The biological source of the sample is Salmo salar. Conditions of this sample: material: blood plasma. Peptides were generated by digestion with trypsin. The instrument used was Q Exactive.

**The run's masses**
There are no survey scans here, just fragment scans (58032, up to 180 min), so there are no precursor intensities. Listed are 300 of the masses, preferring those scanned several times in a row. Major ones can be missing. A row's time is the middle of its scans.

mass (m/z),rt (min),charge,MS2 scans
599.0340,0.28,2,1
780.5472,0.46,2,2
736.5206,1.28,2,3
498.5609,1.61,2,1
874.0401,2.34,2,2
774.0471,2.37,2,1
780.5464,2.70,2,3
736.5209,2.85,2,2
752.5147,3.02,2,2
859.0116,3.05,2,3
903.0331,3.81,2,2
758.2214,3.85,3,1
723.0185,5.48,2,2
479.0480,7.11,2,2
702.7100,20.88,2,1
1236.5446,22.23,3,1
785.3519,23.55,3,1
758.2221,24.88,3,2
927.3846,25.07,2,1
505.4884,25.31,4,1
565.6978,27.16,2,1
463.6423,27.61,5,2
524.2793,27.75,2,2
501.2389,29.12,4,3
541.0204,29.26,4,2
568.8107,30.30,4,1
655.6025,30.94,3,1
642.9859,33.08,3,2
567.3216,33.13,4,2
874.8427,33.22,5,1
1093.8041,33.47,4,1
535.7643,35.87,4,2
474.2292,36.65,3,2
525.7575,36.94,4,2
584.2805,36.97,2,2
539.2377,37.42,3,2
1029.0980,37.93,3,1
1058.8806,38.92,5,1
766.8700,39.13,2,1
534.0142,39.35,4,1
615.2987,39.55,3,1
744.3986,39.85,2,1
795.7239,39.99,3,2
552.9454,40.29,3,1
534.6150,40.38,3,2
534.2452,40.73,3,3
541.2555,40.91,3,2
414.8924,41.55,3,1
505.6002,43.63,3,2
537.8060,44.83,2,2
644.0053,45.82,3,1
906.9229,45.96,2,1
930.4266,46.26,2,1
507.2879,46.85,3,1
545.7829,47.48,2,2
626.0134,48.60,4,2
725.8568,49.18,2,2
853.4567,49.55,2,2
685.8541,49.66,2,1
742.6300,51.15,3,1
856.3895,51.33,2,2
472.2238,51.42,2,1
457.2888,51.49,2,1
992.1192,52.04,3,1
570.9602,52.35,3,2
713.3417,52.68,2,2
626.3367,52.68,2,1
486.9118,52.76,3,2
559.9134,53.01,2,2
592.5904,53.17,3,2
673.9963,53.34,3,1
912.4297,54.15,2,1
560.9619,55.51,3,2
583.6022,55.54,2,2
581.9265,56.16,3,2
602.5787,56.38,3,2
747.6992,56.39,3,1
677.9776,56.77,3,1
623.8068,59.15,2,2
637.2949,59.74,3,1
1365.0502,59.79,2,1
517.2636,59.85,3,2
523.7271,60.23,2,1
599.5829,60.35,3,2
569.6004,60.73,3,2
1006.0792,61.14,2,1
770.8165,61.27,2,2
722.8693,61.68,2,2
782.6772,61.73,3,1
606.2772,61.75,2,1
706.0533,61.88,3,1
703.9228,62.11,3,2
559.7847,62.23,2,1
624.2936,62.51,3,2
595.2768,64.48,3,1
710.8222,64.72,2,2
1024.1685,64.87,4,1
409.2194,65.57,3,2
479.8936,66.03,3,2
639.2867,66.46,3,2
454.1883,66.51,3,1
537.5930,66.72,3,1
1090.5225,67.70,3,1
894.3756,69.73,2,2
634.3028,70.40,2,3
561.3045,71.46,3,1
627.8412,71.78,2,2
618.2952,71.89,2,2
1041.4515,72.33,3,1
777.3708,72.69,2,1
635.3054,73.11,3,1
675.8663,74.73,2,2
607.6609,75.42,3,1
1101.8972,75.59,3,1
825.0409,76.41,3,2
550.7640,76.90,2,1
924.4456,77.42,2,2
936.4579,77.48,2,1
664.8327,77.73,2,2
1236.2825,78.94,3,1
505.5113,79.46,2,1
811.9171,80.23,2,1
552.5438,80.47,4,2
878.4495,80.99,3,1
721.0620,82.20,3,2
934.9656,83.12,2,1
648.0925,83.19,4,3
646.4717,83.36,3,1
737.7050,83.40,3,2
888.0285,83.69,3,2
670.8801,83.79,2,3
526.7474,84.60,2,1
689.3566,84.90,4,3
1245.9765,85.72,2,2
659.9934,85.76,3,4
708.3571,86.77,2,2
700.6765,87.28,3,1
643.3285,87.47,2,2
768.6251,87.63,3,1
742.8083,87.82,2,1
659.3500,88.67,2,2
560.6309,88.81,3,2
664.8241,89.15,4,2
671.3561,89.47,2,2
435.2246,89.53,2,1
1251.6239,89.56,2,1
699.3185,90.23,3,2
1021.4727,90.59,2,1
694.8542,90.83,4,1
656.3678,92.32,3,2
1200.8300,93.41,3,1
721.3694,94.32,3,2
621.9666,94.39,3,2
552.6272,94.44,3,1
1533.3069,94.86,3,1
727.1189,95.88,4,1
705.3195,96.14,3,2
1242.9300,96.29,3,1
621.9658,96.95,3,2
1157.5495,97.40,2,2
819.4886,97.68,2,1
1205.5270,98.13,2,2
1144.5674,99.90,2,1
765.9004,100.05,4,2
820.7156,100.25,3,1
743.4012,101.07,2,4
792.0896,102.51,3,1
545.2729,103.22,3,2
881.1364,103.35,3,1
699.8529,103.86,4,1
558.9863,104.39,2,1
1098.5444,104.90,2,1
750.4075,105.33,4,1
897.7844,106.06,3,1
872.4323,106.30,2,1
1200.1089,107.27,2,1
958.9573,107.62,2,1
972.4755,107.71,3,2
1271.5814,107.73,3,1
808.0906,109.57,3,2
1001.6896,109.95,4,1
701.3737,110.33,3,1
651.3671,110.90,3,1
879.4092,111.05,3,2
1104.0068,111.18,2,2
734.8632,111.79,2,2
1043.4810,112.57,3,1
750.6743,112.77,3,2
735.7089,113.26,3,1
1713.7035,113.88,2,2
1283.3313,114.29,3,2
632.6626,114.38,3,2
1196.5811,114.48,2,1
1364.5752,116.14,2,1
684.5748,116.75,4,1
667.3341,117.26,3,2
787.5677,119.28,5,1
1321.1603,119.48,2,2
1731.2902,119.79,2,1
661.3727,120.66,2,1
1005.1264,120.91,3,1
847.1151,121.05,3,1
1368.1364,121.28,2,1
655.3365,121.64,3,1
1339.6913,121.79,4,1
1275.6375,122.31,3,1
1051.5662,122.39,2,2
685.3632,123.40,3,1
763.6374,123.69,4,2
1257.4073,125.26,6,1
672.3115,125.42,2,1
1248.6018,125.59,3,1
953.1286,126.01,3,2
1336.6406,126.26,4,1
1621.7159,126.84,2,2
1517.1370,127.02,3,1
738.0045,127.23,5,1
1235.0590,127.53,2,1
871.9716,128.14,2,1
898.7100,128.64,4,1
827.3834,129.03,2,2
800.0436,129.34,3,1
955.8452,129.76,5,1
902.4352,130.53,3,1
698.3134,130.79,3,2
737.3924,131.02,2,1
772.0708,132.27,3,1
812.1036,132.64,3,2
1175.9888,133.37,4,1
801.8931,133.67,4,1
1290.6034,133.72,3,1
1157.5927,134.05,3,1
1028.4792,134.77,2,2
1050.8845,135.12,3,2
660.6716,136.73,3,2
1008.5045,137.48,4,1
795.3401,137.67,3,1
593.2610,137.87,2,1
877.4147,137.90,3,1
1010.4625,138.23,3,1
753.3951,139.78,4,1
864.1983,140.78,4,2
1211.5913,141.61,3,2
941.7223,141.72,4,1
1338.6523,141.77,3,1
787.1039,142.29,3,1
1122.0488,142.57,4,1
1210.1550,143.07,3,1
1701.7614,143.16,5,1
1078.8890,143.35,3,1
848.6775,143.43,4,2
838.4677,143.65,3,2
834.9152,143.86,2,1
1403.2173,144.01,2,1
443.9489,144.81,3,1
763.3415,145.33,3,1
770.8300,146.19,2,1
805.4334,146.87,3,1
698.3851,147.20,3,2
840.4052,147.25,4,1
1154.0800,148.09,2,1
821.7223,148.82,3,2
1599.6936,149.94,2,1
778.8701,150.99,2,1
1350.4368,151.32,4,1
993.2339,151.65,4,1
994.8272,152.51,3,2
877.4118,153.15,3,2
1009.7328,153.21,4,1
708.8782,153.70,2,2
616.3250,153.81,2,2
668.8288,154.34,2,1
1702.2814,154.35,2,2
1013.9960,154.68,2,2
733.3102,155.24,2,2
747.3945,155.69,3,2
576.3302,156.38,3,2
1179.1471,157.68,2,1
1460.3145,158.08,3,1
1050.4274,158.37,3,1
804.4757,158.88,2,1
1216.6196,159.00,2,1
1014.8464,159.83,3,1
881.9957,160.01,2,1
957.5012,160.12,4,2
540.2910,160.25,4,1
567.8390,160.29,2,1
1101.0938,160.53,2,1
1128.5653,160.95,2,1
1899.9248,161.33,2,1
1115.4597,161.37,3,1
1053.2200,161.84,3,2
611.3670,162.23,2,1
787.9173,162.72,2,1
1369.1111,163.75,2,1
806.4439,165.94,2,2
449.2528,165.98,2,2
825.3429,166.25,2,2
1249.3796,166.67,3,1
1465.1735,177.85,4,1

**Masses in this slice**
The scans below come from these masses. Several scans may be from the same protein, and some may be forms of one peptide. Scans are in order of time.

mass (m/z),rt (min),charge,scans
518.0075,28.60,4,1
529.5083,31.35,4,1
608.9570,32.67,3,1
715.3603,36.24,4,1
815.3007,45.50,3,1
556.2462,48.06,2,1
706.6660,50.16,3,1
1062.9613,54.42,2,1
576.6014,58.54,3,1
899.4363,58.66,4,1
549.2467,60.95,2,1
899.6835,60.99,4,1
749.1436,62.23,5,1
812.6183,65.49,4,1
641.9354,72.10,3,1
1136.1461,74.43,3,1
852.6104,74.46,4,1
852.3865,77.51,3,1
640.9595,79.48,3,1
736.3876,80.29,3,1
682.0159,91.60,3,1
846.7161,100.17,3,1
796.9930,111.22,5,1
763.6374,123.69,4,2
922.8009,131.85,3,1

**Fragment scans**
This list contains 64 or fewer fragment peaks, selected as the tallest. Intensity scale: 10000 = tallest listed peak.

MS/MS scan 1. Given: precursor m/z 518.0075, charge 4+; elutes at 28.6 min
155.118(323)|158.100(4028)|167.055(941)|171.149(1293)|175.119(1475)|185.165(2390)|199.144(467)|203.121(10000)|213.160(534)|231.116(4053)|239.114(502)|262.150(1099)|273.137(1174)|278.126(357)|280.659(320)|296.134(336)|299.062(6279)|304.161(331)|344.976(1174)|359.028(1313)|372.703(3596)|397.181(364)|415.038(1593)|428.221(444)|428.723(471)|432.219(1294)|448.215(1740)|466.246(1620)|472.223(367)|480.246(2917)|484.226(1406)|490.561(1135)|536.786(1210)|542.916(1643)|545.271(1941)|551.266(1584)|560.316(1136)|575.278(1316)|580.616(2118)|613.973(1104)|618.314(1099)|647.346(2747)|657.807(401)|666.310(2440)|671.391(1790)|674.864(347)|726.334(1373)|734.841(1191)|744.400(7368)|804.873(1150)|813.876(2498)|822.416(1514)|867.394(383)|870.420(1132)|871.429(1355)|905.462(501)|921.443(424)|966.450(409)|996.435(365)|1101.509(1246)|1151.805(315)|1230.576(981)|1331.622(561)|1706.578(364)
What each peak is: y1 at 175.119, y2 at 304.161, y3 at 432.219, y4 at 560.316, y4++ at 280.659, y5 at 647.346, y6 at 744.400, y6++ at 372.703, y10++ at 551.266, y11 at 1230.576, y12 at 1331.622, y12++ at 666.310, y13++ at 734.841, y15++ at 813.876, y15+++ at 542.916, y16++ at 870.420, y16+++ at 580.616, b2 at 231.116, y7-H2O++ at 428.221, y12-NH3++ at 657.807, y13-NH3++ at 726.334, y15-H2O++ at 804.873, a2 at 203.121, internal VV-CO at 171.149, internal VL-CO at 185.165, internal VV at 199.144, internal VL at 213.160, internal TH at 239.114, internal GTH-H2O at 278.126, internal GTH at 296.134, internal GTHT at 397.181, y7-H2O++ M+1 at 428.723
Assignment: MVVLGTHTEGGNEPSKQER 99%

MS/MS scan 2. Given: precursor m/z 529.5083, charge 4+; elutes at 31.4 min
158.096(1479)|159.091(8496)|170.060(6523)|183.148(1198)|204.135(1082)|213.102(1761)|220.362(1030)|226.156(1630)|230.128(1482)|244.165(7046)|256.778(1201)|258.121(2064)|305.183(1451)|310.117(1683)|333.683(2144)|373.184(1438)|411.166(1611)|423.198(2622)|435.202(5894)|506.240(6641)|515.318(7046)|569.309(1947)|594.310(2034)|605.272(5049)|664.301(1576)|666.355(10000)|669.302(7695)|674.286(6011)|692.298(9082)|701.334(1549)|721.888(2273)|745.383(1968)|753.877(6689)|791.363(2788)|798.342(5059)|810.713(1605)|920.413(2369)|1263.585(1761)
What each peak is: y2 at 244.165, y5 at 569.309, y6 at 666.355, y6++ at 333.683, y13++ at 753.877, b2 at 258.121, y2-H2O at 226.156, a2 at 230.128, internal PSTH at 423.198, imm. W at 159.091
Assignment: WASTYPQRPNM(ox)TPSTHPK 90%

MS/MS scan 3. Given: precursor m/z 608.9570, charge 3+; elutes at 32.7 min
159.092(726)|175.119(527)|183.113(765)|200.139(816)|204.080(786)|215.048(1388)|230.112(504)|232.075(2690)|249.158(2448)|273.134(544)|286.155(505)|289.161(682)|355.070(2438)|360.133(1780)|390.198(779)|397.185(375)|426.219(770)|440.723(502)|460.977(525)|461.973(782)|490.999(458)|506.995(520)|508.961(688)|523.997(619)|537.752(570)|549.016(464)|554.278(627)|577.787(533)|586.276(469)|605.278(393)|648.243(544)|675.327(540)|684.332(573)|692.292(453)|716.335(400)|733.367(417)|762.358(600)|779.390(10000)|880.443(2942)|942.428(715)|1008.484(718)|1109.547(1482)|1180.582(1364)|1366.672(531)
What each peak is: y1 at 175.119, y2 at 289.161, y3 at 426.219, y4 at 554.278, y6 at 779.390, y6++ at 390.198, y7 at 880.443, y7++ at 440.723, y9 at 1109.547, y10 at 1180.582, y11 at 1366.672, y12++ at 733.367, b2 at 232.075, b3 at 360.133, y6-NH3 at 762.358, y11-NH3++ at 675.327, a2 at 204.080, internal TQ at 230.112, internal VW at 286.155, internal PQQHN at 605.278, imm. W at 159.092
Assignment: AC(cam)QVWATQTPQQHNR 99%

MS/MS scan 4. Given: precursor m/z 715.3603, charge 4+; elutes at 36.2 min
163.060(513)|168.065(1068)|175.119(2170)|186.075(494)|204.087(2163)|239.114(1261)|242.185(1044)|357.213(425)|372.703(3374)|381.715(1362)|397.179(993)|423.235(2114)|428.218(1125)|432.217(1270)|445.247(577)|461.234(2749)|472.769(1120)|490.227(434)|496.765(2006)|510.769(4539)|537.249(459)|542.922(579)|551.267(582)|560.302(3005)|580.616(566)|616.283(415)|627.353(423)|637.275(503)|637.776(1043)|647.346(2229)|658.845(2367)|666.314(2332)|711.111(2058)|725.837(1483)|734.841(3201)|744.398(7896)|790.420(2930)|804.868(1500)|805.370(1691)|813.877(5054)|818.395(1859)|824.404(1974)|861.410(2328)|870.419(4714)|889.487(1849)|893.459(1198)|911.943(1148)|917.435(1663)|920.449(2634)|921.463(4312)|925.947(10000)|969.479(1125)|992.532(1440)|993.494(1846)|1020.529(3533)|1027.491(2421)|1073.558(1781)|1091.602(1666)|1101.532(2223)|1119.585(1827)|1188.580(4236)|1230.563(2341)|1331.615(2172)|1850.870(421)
Compared with scan 1, this peptide measures about 789.41 Da heavier. Recurring here: scan 1's y11, y12, y12++, y13++, y15++, y15+++, y16++ and y16+++. Shifted by that mass: that scan's b2 to 1020.529 (b9 here).
What each peak is: y1 at 175.119, y3 at 432.217, y5 at 647.346, y6 at 744.398, y6++ at 372.703, y10 at 1101.532, y10++ at 551.267, y11 at 1230.563, y12 at 1331.615, y12++ at 666.314, y13++ at 734.841, y13+++ at 490.227, y15++ at 813.877, y15+++ at 542.922, y16++ at 870.419, y16+++ at 580.616, y18++ at 969.479, b6 at 627.353, b7 at 790.420, b8 at 921.463, b8++ at 461.234, b9 at 1020.529, b9++ at 510.769, b10 at 1119.585, b10++ at 560.302, b19++ at 993.494, y7-H2O++ at 428.218, y13-H2O++ at 725.837, y15-H2O++ at 804.868, y15-NH3++ at 805.370, y16-H2O++ at 861.410, a8 at 893.459, a9 at 992.532, a10 at 1091.602, precursor-NH3++++ at 711.111, internal TH at 239.114, internal GTHT at 397.179
Assignment: SKRPSAYMVVLGTHTEGGNEPSKQER 99%

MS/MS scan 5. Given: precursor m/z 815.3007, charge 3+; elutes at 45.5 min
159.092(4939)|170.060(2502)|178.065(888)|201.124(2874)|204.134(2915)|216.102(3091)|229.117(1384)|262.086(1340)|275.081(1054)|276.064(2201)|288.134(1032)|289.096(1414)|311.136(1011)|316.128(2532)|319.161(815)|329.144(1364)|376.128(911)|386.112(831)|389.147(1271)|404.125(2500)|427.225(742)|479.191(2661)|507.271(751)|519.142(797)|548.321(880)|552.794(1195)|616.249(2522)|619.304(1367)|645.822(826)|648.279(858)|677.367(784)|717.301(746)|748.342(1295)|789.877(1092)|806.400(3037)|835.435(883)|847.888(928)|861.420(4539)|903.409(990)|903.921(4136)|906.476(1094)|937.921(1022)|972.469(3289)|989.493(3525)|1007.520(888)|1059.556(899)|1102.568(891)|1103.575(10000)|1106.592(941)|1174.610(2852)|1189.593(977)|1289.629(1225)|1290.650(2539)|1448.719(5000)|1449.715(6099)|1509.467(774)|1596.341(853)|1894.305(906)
What each peak is: y2 at 204.134, y3 at 319.161, y4 at 479.191, y5 at 616.249, b2 at 316.128, a2 at 288.134, imm. W at 159.092
Assignment: WETC(cam)NVQNC(cam)SEEC(cam)MHC(cam)N(deam)GK 90%

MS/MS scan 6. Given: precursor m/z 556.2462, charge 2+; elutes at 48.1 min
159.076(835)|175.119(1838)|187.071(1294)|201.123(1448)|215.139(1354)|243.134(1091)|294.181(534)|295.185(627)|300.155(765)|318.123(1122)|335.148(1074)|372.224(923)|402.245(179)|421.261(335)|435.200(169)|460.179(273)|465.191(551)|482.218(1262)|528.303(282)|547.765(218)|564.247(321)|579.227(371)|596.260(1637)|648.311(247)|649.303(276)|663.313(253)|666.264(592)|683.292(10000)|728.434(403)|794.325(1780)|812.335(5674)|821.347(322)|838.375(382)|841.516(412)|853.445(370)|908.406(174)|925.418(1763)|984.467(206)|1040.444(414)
What each peak is: y1 at 175.119, y2 at 335.148, y3 at 482.218, y4 at 596.260, y5 at 683.292, y6 at 812.335, y7 at 925.418, y8 at 1040.444, b2 at 187.071, b3 at 300.155, y2-NH3 at 318.123, y3-NH3 at 465.191, y5-NH3 at 666.264, y6-H2O at 794.325, a2 at 159.076, internal LE-CO at 215.139, internal LE at 243.134
Assignment: ADLESNFC(cam)R 99%

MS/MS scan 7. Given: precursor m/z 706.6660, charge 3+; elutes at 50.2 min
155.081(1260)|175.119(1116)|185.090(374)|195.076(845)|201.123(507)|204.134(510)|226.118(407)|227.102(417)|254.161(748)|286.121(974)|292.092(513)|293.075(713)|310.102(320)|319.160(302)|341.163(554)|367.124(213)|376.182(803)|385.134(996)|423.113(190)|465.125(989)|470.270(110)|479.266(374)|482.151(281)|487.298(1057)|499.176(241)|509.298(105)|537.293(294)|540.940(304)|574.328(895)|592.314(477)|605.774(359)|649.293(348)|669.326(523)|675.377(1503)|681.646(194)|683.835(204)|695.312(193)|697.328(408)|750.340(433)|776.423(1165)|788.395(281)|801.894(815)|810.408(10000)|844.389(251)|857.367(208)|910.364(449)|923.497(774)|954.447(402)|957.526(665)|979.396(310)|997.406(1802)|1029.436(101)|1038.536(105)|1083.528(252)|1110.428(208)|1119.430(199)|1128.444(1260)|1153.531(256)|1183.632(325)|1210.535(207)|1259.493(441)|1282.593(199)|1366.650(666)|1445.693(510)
What each peak is: y1 at 175.119, y4 at 487.298, y5 at 574.328, y6 at 675.377, y7 at 776.423, y8 at 923.497, y9 at 1083.528, y11 at 1366.650, y11++ at 683.835, y13++ at 810.408, b5 at 499.176, y4-NH3 at 470.270, y13-NH3++ at 801.894, b2-NH3 at 195.076, b3-NH3 at 310.102, b4-NH3 at 367.124, b5-NH3 at 482.151, internal SP at 185.090, internal PR at 254.161, internal PDGD at 385.134, internal PRPW at 537.293, internal PRPWC(cam)F at 844.389
Assignment: NPDGDPRPWC(cam)FTTSPSKR 99%

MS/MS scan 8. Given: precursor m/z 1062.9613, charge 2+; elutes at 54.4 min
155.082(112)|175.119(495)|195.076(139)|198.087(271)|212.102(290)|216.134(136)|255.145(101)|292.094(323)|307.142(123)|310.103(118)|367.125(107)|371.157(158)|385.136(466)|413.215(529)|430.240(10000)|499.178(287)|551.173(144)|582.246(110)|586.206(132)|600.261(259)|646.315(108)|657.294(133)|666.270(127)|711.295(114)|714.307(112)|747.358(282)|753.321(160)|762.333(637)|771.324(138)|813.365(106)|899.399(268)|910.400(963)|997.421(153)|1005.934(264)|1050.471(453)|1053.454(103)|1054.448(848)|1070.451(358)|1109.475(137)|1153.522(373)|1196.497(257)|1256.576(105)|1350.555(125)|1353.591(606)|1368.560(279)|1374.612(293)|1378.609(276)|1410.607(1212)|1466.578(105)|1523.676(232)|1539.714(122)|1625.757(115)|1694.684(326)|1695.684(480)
What each peak is: y1 at 175.119, y4 at 430.240, y6 at 646.315, y7 at 747.358, y9 at 1070.451, y11 at 1353.591, y12 at 1410.607, y14 at 1625.757, y14++ at 813.365, y16++ at 899.399, b2 at 212.102, b5 at 499.178, b6 at 586.206, b7 at 714.307, b8 at 771.324, b10 at 1054.448, b15 at 1694.684, y4-NH3 at 413.215, b2-NH3 at 195.076, b3-NH3 at 310.103, b4-NH3 at 367.125, b8-H2O at 753.321, b11-H2O at 1196.497, precursor-H2O++ at 1053.454, internal GP at 155.082, internal SK at 216.134, internal TDPG at 371.157, internal PDGD at 385.136, internal PDGDSK at 600.261, b15 M+1 at 1695.684
Assignment: NPDGDSKGPWC(cam)YTTDPGTR picked at isotope +1 99%

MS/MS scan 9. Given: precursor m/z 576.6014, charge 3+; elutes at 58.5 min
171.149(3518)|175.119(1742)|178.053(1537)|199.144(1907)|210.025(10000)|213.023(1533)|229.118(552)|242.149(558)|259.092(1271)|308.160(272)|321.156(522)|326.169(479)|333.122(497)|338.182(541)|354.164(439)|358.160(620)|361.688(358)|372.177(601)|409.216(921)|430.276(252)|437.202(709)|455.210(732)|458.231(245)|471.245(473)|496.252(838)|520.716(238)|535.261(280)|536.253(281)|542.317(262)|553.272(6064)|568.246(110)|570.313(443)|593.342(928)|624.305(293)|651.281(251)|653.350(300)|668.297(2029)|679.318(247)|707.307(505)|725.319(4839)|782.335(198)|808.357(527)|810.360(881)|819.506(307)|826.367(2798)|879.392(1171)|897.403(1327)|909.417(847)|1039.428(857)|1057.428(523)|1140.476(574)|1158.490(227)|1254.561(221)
What each peak is: y1 at 175.119, y2 at 338.182, y3 at 409.216, y4 at 496.252, y5 at 553.272, y6 at 668.297, y7 at 725.319, y8 at 826.367, y9 at 897.403, y10 at 1057.428, y11 at 1158.490, b2 at 199.144, b5 at 570.313, y2-NH3 at 321.156, y5-H2O at 535.261, y7-H2O at 707.307, y8-H2O at 808.357, y9-H2O at 879.392, y10-H2O at 1039.428, y11-H2O at 1140.476, b6-H2O at 653.350, a2 at 171.149, a5 at 542.317, internal VE at 229.118, internal EE at 259.092, internal TC(cam)A at 333.122, internal EEL-H2O at 354.164, internal VEE at 358.160, internal EEL at 372.177, internal VEEL at 471.245
Assignment: VVEELTC(cam)ATGDGSAYR 99%

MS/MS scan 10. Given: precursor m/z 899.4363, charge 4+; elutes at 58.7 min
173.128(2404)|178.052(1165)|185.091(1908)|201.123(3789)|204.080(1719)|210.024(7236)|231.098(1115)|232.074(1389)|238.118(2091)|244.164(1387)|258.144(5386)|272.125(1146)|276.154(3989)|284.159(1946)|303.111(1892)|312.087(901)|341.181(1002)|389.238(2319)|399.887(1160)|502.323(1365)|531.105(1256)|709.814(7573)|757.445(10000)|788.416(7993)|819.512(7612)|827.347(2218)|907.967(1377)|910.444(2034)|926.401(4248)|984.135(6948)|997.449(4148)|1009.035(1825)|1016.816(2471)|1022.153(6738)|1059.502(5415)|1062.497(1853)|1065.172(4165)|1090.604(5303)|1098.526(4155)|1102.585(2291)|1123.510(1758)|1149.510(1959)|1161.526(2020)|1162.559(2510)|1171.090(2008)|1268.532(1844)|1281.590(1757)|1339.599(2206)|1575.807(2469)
What each peak is: y2 at 276.154, y3 at 389.238, y4 at 502.323, y7 at 757.445, y10 at 1090.604, y14 at 1575.807, y14++ at 788.416, y18++ at 1009.035, y23+++ at 910.444, y28+++ at 1098.526, b2 at 201.123, b22++ at 1281.590, y2-H2O at 258.144, y16-NH3++ at 907.967, b3-H2O at 284.159, a2 at 173.128
Assignment: ISTTENGYTC(cam)QHWNAQKPHNHGYIPSALLEK 90%

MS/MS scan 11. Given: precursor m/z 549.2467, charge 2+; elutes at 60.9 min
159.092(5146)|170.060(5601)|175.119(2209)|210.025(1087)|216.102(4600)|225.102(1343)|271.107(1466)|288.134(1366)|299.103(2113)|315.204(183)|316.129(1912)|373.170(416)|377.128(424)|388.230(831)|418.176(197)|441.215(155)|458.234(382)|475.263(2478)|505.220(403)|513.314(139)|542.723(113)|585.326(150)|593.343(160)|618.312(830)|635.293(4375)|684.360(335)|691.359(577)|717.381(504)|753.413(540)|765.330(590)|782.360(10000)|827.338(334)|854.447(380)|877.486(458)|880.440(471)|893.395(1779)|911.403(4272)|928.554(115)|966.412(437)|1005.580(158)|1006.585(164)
What each peak is: y1 at 175.119, y3 at 388.230, y4 at 475.263, y5 at 635.293, y6 at 782.360, y7 at 911.403, b2 at 316.129, y4-NH3 at 458.234, y6-NH3 at 765.330, y7-H2O at 893.395, a2 at 288.134, imm. W at 159.092
Assignment: WEFC(cam)SVNR 99%

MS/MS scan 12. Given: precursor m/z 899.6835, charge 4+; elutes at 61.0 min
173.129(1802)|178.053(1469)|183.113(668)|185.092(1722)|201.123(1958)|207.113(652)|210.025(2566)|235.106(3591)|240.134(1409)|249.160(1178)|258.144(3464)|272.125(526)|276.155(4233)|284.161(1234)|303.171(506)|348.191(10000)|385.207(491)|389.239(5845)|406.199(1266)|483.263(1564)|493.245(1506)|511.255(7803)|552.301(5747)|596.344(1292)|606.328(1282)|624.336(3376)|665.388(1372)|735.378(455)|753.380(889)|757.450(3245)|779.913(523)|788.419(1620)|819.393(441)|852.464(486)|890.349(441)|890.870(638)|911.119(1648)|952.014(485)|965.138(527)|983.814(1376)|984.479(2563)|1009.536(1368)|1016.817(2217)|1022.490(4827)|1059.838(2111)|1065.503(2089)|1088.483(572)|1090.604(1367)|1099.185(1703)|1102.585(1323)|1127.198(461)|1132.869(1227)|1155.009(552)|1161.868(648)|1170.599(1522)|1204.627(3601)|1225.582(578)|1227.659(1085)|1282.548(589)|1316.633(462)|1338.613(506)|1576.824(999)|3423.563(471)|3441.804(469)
What each peak is: y2 at 276.155, y3 at 389.239, y7 at 757.450, y10 at 1090.604, y11 at 1227.659, y14++ at 788.419, y15++ at 852.464, y17++ at 952.014, y20++ at 1170.599, y25+++ at 983.814, b2 at 201.123, y2-H2O at 258.144, y14-NH3++ at 779.913, b2-H2O at 183.113, b3-H2O at 284.161, b4-H2O at 385.207, a2 at 173.129
Assignment: ISTTEN(deam)GYTC(cam)QHWNAQKPHNHGYIPSALLEK 40% or ISTTENGYTC(cam)QHWNAQKPHNHGYIPSALLEK picked at isotope +1 30% or ISTTENGYTC(cam)QHWN(deam)AQKPHNHGYIPSALLEK 15%

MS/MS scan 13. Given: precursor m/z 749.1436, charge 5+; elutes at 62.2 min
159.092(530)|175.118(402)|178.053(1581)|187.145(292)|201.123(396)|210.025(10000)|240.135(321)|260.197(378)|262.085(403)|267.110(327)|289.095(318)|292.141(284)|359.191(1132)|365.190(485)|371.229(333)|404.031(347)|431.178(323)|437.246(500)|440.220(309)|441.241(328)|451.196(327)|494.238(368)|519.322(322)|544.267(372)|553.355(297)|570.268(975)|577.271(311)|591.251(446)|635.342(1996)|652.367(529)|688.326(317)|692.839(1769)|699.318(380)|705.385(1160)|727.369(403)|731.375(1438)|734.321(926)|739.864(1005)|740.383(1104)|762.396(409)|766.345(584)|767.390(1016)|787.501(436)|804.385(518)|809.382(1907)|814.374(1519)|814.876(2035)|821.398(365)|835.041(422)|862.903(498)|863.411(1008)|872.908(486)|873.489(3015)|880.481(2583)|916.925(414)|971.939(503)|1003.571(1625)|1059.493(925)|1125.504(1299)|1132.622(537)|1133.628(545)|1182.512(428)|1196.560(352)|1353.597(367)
What each peak is: y3 at 359.191, y5++ at 292.141, y7 at 809.382, y15++ at 872.908, y19++ at 1059.493, b6 at 591.251, y17-NH3++ at 971.939, imm. W at 159.092
Assignment: GPTSM(ox)TVLGVTC(cam)QSWSAQSPHQHTSFTPESHPDK picked at isotope +3 50% or GPTSM(ox)TVLGVTC(cam)Q(deam)SWSAQSPHQHTSFTPESHPDK picked at isotope +2 5%
Deamidation and a 13C precursor both add about 1 Da.

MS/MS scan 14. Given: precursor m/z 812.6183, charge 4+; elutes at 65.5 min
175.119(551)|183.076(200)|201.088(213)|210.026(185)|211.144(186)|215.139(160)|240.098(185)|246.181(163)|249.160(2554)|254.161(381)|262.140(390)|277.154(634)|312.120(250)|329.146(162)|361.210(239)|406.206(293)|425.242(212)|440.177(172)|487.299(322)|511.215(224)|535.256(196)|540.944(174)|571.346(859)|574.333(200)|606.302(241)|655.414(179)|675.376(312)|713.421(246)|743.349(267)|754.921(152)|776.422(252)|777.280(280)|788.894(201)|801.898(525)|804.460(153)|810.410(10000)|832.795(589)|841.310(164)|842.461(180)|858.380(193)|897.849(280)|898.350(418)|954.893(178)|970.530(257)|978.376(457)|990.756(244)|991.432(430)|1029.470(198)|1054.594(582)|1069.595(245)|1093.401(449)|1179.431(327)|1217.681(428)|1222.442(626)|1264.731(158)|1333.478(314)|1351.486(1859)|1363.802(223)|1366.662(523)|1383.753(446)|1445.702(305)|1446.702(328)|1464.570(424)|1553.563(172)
What each peak is: y1 at 175.119, y4 at 487.299, y5 at 574.333, y6 at 675.376, y7 at 776.422, y11 at 1366.662, y13++ at 810.410, b2 at 277.154, y13-NH3++ at 801.898, a2 at 249.160, internal PR at 254.161
Assignment: YLEENYC(cam)RNPDGDPRPWC(cam)FTTSPSKR picked at isotope +2 50% or YLEEDYC(cam)RNPDGDPRPWC(cam)FTTSPSKR picked at isotope +1 20% or YLEEN(deam)YC(cam)RNPDGDPRPWC(cam)FTTSPSKR picked at isotope +1 10% or YLEENYC(cam)RN(deam)PDGDPRPWC(cam)FTTSPSKR picked at isotope +1 5%

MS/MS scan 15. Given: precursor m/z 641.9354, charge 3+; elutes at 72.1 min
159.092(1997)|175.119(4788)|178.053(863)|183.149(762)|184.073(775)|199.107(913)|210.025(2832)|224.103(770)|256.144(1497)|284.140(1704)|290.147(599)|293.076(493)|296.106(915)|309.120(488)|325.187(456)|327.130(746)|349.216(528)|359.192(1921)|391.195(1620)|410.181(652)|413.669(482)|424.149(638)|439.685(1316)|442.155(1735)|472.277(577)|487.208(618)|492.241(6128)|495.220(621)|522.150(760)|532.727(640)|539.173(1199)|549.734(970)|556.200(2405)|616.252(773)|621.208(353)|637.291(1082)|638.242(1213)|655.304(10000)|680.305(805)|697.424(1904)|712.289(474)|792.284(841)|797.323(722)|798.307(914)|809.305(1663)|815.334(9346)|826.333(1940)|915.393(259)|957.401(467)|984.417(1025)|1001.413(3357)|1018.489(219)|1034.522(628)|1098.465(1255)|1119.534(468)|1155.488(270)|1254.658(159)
What each peak is: y1 at 175.119, y2 at 290.147, y3 at 391.195, y4 at 492.241, y5 at 655.304, y6 at 815.334, y7 at 1001.413, y8 at 1098.465, y8++ at 549.734, y9 at 1155.488, b3 at 327.130, b5 at 556.200, b8 at 826.333, y5-H2O at 637.291, y6-H2O at 797.323, y6-NH3 at 798.307, b3-H2O at 309.120, b4-NH3 at 424.149, b5-NH3 at 539.173, b6-NH3 at 638.242, b8-NH3 at 809.305, internal PW-CO at 256.144, internal PW at 284.140, internal PDND at 442.155, imm. W at 159.092
Assignment: NPDNDVNGPWC(cam)YTTDR 99%

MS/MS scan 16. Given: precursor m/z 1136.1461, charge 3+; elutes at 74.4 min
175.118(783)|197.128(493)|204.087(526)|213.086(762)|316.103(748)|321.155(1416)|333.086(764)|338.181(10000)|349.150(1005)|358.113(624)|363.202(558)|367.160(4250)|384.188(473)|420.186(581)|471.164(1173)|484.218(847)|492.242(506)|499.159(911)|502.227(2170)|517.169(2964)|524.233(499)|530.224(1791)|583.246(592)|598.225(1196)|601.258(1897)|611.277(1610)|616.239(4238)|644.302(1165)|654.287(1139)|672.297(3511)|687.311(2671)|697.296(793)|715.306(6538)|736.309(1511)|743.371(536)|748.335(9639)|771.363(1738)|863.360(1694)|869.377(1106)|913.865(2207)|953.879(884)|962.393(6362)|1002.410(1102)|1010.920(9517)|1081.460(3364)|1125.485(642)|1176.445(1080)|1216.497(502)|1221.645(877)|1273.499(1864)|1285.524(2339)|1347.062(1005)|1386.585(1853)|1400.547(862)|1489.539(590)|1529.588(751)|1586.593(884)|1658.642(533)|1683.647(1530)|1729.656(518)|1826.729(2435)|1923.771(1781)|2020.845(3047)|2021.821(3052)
What each peak is: y1 at 175.118, y2 at 338.181, y5 at 611.277, y6 at 748.335, y7 at 863.360, y9 at 1125.485, y10 at 1285.524, y11 at 1400.547, y12 at 1529.588, y13 at 1658.642, y14 at 1729.656, y15 at 1826.729, y15++ at 913.865, y16 at 1923.771, y16++ at 962.393, y17 at 2020.845, y17++ at 1010.920, b2 at 197.128, b6 at 616.239, b7 at 715.306, b9 at 869.377, b11 at 1081.460, b14 at 1386.585, y2-NH3 at 321.155, y16-NH3++ at 953.879, y17-NH3++ at 1002.410, b6-H2O at 598.225, b7-H2O at 697.296, a7 at 687.311, internal PD at 213.086, internal C(cam)GD at 333.086, internal APPP at 363.202, internal PGPD at 367.160, internal PPPAE at 492.242, internal PSC(cam)GD at 517.169, internal PPAEE at 524.233, internal PGPDY at 530.224, internal PGPDYA at 601.258
Assignment: VPSC(cam)GDVPGPDYAAPPPAEEDC(cam)YVDHGTDYR 99%

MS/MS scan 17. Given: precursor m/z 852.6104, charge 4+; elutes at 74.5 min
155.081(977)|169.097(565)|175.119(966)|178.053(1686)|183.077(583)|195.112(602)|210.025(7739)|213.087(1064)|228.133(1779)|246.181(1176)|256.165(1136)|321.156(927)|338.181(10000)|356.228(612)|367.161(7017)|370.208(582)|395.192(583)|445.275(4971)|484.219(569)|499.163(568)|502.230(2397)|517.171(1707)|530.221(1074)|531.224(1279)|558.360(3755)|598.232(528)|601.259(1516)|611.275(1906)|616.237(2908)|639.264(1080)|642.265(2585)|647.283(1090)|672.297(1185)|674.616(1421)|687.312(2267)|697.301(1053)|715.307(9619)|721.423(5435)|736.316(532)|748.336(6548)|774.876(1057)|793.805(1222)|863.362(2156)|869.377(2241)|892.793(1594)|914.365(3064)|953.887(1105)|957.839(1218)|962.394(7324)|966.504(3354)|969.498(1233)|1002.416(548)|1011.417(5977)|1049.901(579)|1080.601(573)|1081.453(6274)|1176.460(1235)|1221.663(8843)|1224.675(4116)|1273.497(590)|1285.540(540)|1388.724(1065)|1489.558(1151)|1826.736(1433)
What each peak is: y1 at 175.119, y2 at 338.181, y5 at 611.275, y6 at 748.336, y7 at 863.362, y15 at 1826.736, y16++ at 962.394, b6 at 616.237, b7 at 715.307, b9 at 869.377, b11 at 1081.453, y2-NH3 at 321.156, y16-NH3++ at 953.887, y17-NH3++ at 1002.416, b6-H2O at 598.232, b7-H2O at 697.301, a3 at 256.165, a7 at 687.312, internal PGPD at 367.161, internal PPAE at 395.192, internal PSC(cam)GD at 517.171, internal PGPDY at 530.221, internal PGPDYA at 601.259, internal PPAEED at 639.264, internal PGPDY M+1 at 531.224
Assignment: VPSC(cam)GDVPGPDYAAPPPAEEDC(cam)YVDHGTDYR picked at isotope +1 90%

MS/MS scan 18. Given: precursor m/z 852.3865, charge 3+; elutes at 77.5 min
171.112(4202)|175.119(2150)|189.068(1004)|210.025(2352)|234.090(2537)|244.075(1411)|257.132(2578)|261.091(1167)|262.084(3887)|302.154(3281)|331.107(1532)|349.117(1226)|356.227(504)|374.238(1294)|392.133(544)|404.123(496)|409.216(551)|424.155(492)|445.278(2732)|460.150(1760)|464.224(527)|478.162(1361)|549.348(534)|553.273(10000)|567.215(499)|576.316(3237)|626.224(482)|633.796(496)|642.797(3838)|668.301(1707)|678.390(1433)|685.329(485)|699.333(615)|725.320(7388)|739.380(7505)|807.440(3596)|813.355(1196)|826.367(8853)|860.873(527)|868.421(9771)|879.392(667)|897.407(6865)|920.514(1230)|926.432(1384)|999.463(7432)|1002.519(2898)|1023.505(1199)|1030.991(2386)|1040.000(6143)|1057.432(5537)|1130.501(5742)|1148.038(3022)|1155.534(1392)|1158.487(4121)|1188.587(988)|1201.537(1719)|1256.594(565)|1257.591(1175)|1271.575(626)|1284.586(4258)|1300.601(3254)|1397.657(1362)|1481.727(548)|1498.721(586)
Compared with scan 9, this peptide measures about 827.36 Da heavier. Shared peaks include scan 9's y3, y5, y6, y7, y8, y9, y10 and y11. Shifted by that mass: that scan's b5 to 1397.657 (b12 here).
What each peak is: y1 at 175.119, y3 at 409.216, y5 at 553.273, y6 at 668.301, y7 at 725.320, y8 at 826.367, y9 at 897.407, y10 at 1057.432, y11 at 1158.487, y12 at 1271.575, b2 at 262.084, b3 at 349.117, b4 at 478.162, b8++ at 464.224, b10 at 1155.534, b11 at 1284.586, b11++ at 642.797, b12 at 1397.657, b12++ at 699.333, b13 at 1498.721, y9-H2O at 879.392, y19-NH3++ at 1030.991, b2-H2O at 244.075, b3-H2O at 331.107, b4-H2O at 460.150, b11-H2O++ at 633.796, a2 at 234.090, a11 at 1256.594, internal PPRVV at 549.348, internal PPRVVE at 678.390
Assignment: C(cam)TSEPPRVVEELTC(cam)ATGDGSAYR 99%

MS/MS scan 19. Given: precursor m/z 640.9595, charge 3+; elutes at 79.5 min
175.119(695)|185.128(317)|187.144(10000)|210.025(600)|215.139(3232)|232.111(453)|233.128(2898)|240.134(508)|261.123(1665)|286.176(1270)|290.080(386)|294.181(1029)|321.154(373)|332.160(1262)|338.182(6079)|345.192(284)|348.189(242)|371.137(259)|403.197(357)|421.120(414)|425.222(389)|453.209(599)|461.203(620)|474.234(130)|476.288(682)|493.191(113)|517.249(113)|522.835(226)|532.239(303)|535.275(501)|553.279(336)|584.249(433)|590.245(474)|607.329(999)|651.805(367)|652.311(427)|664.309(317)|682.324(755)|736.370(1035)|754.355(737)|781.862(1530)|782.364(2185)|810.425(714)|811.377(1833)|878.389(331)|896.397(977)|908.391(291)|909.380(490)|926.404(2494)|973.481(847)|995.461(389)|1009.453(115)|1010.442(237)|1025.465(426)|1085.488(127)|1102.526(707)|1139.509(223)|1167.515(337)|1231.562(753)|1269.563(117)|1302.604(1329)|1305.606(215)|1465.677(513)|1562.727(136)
What each peak is: y1 at 175.119, y2 at 338.182, y3 at 453.209, y4 at 584.249, y6 at 754.355, y7 at 811.377, y8 at 926.404, y9 at 1025.465, b4 at 476.288, b5 at 607.329, b6 at 736.370, b7 at 896.397, b8 at 995.461, b10 at 1167.515, y2-NH3 at 321.154, y8-H2O at 908.391, y8-NH3 at 909.380, b3-H2O at 345.192, b7-H2O at 878.389, internal AYL at 348.189, internal MEC(cam) at 421.120
Assignment: KAYLMEC(cam)VN(deam)GIGMDYR 99%

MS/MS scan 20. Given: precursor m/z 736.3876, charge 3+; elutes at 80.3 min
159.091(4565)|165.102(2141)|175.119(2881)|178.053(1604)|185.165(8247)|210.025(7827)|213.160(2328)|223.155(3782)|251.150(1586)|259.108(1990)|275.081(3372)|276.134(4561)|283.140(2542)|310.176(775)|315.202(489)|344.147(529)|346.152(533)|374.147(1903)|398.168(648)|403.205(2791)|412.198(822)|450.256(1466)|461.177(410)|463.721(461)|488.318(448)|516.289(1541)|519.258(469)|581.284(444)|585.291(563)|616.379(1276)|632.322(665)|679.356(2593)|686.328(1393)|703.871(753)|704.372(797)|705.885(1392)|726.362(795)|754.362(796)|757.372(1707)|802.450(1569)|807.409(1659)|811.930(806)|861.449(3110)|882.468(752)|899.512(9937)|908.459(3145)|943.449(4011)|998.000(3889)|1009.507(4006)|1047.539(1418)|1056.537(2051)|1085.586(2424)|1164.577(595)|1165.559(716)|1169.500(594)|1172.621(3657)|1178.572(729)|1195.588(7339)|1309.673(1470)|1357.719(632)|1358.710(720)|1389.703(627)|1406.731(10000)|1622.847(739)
What each peak is: y1 at 175.119, y4 at 488.318, y5 at 616.379, y6 at 802.450, y7 at 899.512, y7++ at 450.256, y8 at 1085.586, y9 at 1172.621, y10 at 1309.673, y11 at 1406.731, y11++ at 703.871, y17++ at 998.000, y18++ at 1047.539, b2 at 213.160, y11-NH3 at 1389.703, b16-NH3++ at 908.459, a2 at 185.165, internal GGC(cam) at 275.081, internal VSK at 315.202, internal VGGC(cam) at 374.147, internal PWQ at 412.198, imm. W at 159.091, y11++ M+1 at 704.372
Assignment: IVGGC(cam)VSKPHSWPWQISLR 99%

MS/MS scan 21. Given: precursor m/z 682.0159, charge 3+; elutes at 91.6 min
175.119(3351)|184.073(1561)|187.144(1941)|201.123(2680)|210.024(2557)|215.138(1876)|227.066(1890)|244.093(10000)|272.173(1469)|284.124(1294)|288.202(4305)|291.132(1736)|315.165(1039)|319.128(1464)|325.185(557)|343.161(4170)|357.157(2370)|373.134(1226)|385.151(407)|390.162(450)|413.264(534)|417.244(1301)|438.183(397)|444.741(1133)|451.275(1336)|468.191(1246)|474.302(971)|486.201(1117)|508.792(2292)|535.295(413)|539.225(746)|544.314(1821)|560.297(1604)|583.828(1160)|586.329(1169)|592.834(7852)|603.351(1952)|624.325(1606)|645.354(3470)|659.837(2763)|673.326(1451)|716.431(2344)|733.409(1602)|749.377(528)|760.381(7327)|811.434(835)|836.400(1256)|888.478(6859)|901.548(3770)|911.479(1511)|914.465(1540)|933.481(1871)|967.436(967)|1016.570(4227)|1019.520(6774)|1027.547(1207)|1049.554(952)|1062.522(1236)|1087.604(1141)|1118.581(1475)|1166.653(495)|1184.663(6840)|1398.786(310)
What each peak is: y1 at 175.119, y2 at 288.202, y4 at 474.302, y5 at 603.351, y6 at 716.431, y8 at 901.548, y8++ at 451.275, y9 at 1016.570, y9++ at 508.792, y10 at 1087.604, y10++ at 544.314, y11 at 1184.663, y11++ at 592.834, y13 at 1398.786, b2 at 244.093, b3 at 373.134, y10-H2O++ at 535.295, y11-H2O at 1166.653, y11-H2O++ at 583.828, b2-NH3 at 227.066, internal LT-CO at 187.144, internal LT at 215.138, internal PAN(deam) at 284.124
Assignment: DQEC(cam)LTIPAN(deam)GKIESVLR 99%

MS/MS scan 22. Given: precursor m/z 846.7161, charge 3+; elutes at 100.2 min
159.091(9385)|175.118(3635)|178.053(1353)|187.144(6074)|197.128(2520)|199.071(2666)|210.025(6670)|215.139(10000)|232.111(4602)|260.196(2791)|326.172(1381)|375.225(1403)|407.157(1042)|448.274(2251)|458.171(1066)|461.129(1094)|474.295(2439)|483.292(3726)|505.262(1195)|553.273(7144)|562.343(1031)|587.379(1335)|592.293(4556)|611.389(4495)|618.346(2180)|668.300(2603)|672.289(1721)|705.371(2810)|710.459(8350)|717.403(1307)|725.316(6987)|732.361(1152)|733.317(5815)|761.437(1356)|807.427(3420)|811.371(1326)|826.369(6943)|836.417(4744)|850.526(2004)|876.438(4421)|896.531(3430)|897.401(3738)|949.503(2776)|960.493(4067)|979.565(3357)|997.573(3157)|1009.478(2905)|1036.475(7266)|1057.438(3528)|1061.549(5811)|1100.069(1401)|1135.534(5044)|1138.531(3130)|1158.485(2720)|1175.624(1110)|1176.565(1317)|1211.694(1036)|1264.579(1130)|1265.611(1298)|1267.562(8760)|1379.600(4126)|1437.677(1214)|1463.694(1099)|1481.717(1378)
Against scan 18, the neutral mass is about 17.01 Da lighter. Recurring here: that scan's y1, y5, y6, y7, y8, y9, y10 and y11. Shifted by that mass: that scan's b11 to 1267.562.
What each peak is: y1 at 175.118, y5 at 553.273, y6 at 668.300, y7 at 725.316, y8 at 826.369, y9 at 897.401, y10 at 1057.438, y11 at 1158.485, b4 at 461.129, b9 at 1009.478, b11 at 1267.562, b13-H2O at 1463.694
Assignment: C(pyrocam)TSEPPRVVEELTC(cam)ATGDGSAYR 70%

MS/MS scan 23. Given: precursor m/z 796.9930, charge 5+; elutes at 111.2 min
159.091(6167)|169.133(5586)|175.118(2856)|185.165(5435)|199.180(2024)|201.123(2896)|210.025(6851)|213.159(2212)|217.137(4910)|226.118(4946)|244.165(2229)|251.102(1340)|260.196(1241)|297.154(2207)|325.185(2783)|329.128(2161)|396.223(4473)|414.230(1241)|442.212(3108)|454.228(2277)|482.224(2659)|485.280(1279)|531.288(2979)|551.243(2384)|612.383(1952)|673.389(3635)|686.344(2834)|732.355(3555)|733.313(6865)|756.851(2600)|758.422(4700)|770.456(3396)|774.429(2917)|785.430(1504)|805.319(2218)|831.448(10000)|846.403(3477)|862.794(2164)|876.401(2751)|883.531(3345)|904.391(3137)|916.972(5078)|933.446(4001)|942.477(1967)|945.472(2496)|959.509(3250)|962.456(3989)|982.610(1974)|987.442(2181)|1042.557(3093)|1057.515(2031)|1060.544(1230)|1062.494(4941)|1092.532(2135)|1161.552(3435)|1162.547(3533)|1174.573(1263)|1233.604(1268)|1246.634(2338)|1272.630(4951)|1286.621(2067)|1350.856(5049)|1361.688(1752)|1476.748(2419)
What each peak is: y2 at 260.196, y7 at 673.389, y8 at 774.429, y9 at 831.448, y10 at 959.509, y11 at 1060.544, y13 at 1246.634, b2 at 213.159, b11 at 1286.621, y10-NH3 at 942.477, y11-H2O at 1042.557, y20-H2O++ at 1062.494, a2 at 185.165, internal PAC(cam) at 329.128, internal LPAC(cam) at 442.212, internal PPGTE at 482.224, internal PEKDYV at 732.355, imm. W at 159.091
Assignment: VLPAC(cam)LPEKDYVVPPGTEC(cam)YVTGWGETQGTGGEGLLK picked at isotope +3 90%

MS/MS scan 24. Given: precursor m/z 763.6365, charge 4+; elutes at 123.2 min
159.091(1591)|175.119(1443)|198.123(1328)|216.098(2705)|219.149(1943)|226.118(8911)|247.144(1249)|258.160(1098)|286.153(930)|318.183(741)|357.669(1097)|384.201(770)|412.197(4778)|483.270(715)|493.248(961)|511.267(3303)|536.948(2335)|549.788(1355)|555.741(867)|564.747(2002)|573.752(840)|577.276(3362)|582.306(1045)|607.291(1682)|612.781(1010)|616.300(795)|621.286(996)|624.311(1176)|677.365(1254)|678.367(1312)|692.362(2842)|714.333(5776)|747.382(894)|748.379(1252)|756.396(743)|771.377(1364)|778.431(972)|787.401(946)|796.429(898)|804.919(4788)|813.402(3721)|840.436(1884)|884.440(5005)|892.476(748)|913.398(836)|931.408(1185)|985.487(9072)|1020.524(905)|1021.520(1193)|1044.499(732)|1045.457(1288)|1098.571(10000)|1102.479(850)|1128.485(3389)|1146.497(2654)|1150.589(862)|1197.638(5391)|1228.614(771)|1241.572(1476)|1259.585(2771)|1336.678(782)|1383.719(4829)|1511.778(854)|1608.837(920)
What each peak is: y1 at 175.119, y4 at 577.276, y5 at 714.333, y5++ at 357.669, y6 at 813.402, y7 at 884.440, y8 at 985.487, y8++ at 493.248, y9 at 1098.571, y9++ at 549.788, y10 at 1197.638, y11 at 1383.719, y11++ at 692.362, y12 at 1511.778, y12++ at 756.396, y13 at 1608.837, y13++ at 804.919, y13+++ at 536.948, y14++ at 840.436, b2 at 216.098, b6 at 624.311, b7 at 771.377, b8 at 931.408, b10 at 1045.457, b11 at 1146.497, b11++ at 573.752, b12 at 1259.585, y2-H2O at 286.153, y12-H2O++ at 747.382, b8-H2O at 913.398, b11-H2O at 1128.485, b11-H2O++ at 564.747, b12-H2O at 1241.572, b12-H2O++ at 621.286, internal PQ-CO at 198.123, internal PQ at 226.118, internal PQW at 412.197, internal PQWV at 511.267, imm. W at 159.091
Assignment: TNTGIHFC(cam)GGTLIAPQWVLTAVHC(cam)LER 99%

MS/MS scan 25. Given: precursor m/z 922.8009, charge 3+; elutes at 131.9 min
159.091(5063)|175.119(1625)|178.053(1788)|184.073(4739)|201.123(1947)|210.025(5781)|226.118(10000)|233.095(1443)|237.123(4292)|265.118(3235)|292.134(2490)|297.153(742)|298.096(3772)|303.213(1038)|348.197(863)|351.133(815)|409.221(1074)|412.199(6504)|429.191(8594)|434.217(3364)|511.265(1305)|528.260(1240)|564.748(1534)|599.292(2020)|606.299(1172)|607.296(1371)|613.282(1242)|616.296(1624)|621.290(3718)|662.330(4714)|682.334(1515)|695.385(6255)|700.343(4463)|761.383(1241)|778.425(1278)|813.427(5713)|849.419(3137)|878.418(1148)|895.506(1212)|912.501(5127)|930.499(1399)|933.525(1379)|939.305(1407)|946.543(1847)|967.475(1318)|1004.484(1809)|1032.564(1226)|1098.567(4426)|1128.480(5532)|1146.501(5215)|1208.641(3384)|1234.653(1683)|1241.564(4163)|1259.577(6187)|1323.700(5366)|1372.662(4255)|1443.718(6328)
Relative to scan 24, this peptide measures about 285.14 Da lighter. Recurring here: that scan's b11 and b12. Shifted by that mass: scan 24's y4 to 292.134 (y2 here), y5 to 429.191 (y3 here), y6 to 528.260 (y4 here), y7 to 599.292 (y5 here), y8 to 700.343 (y6 here).
What each peak is: y2 at 292.134, y3 at 429.191, y4 at 528.260, y5 at 599.292, y6 at 700.343, y7 at 813.427, y8 at 912.501, y9 at 1098.567, y11 at 1323.700, b11 at 1146.501, b12 at 1259.577, b13 at 1372.662, b14 at 1443.718, y6-H2O at 682.334, y10-H2O at 1208.641, b6-H2O at 606.299, b11-H2O at 1128.480, b11-H2O++ at 564.748, b12-H2O at 1241.564, b12-H2O++ at 621.290, internal PQ at 226.118, internal APQ at 297.153, internal HC(cam) at 298.096, internal TGIH at 409.221, internal PQW at 412.199, internal PQWV at 511.265, imm. W at 159.091
Assignment: TNTGIHFC(cam)GGTLIAPQWVLTAVHC(cam)L 99%

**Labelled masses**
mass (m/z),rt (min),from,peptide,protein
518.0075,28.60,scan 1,MVVLGTHTEGGNEPSKQER,Plasminogen (A0A1S3MAB2)
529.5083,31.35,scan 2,WASTYPQRPNM(ox)TPSTHPK,Plasminogen (A0A1S3MAB2)
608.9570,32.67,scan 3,AC(cam)QVWATQTPQQHNR,Plasminogen (A0A1S3MAB2)
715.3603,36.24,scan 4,SKRPSAYMVVLGTHTEGGNEPSKQER,Plasminogen (A0A1S3MAB2)
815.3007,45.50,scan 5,WETC(cam)NVQNC(cam)SEEC(cam)MHC(cam)N(deam)GK,Plasminogen (A0A1S3MAB2)
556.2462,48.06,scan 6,ADLESNFC(cam)R,Plasminogen (A0A1S3MAB2)
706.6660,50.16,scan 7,NPDGDPRPWC(cam)FTTSPSKR,Plasminogen (A0A1S3MAB2)
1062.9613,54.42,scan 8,NPDGDSKGPWC(cam)YTTDPGTR picked at isotope +1,Plasminogen (A0A1S3MAB2)
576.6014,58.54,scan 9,VVEELTC(cam)ATGDGSAYR,Plasminogen (A0A1S3MAB2)
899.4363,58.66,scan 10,ISTTENGYTC(cam)QHWNAQKPHNHGYIPSALLEK,Plasminogen (A0A1S3MAB2)
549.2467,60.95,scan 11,WEFC(cam)SVNR,Plasminogen (A0A1S3MAB2)
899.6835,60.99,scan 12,ISTTEN(deam)GYTC(cam)QHWNAQKPHNHGYIPSALLEK (modification uncertain),Plasminogen (A0A1S3MAB2)
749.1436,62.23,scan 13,GPTSM(ox)TVLGVTC(cam)QSWSAQSPHQHTSFTPESHPDK picked at isotope +3 (only a guess),"Plasminogen (A0A1S3MAB2), if the peptide is right"
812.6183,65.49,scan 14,YLEENYC(cam)RNPDGDPRPWC(cam)FTTSPSKR picked at isotope +2 (uncertain),"Plasminogen (A0A1S3MAB2), if the peptide is right"
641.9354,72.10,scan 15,NPDNDVNGPWC(cam)YTTDR,Plasminogen (A0A1S3MAB2)
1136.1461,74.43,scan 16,VPSC(cam)GDVPGPDYAAPPPAEEDC(cam)YVDHGTDYR,Plasminogen (A0A1S3MAB2)
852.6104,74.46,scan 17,VPSC(cam)GDVPGPDYAAPPPAEEDC(cam)YVDHGTDYR picked at isotope +1,Plasminogen (A0A1S3MAB2)
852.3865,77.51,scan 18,C(cam)TSEPPRVVEELTC(cam)ATGDGSAYR,Plasminogen (A0A1S3MAB2)
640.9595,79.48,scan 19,KAYLMEC(cam)VN(deam)GIGMDYR,Plasminogen (A0A1S3MAB2)
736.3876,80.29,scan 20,IVGGC(cam)VSKPHSWPWQISLR,Plasminogen (A0A1S3MAB2)
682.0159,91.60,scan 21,DQEC(cam)LTIPAN(deam)GKIESVLR,Plasminogen (A0A1S3MAB2)
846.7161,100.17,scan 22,C(pyrocam)TSEPPRVVEELTC(cam)ATGDGSAYR (uncertain),"Plasminogen (A0A1S3MAB2), if the peptide is right"
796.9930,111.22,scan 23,VLPAC(cam)LPEKDYVVPPGTEC(cam)YVTGWGETQGTGGEGLLK picked at isotope +3,Plasminogen (A0A1S3MAB2)
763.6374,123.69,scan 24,TNTGIHFC(cam)GGTLIAPQWVLTAVHC(cam)LER,Plasminogen (A0A1S3MAB2)
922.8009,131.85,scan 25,TNTGIHFC(cam)GGTLIAPQWVLTAVHC(cam)L,Plasminogen (A0A1S3MAB2)

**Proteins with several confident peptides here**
- Scans 1, 2, 3, 4, 5, 6, 7, 8, 9, 10, 11, 12, 15, 16, 17, 18, 19, 20, 21, 23, 24 and 25: 20 peptides of Plasminogen (LOC106571394, A0A1S3MAB2). These scans cover residues 70-87, 97-112, 127-191, 197-227, 236-253, 262-284, 295-309, 349-379, 439-446, 530-545, 576-647 and 676-712 of its 806 residues. Scans 13, 14 and 22 may belong here too.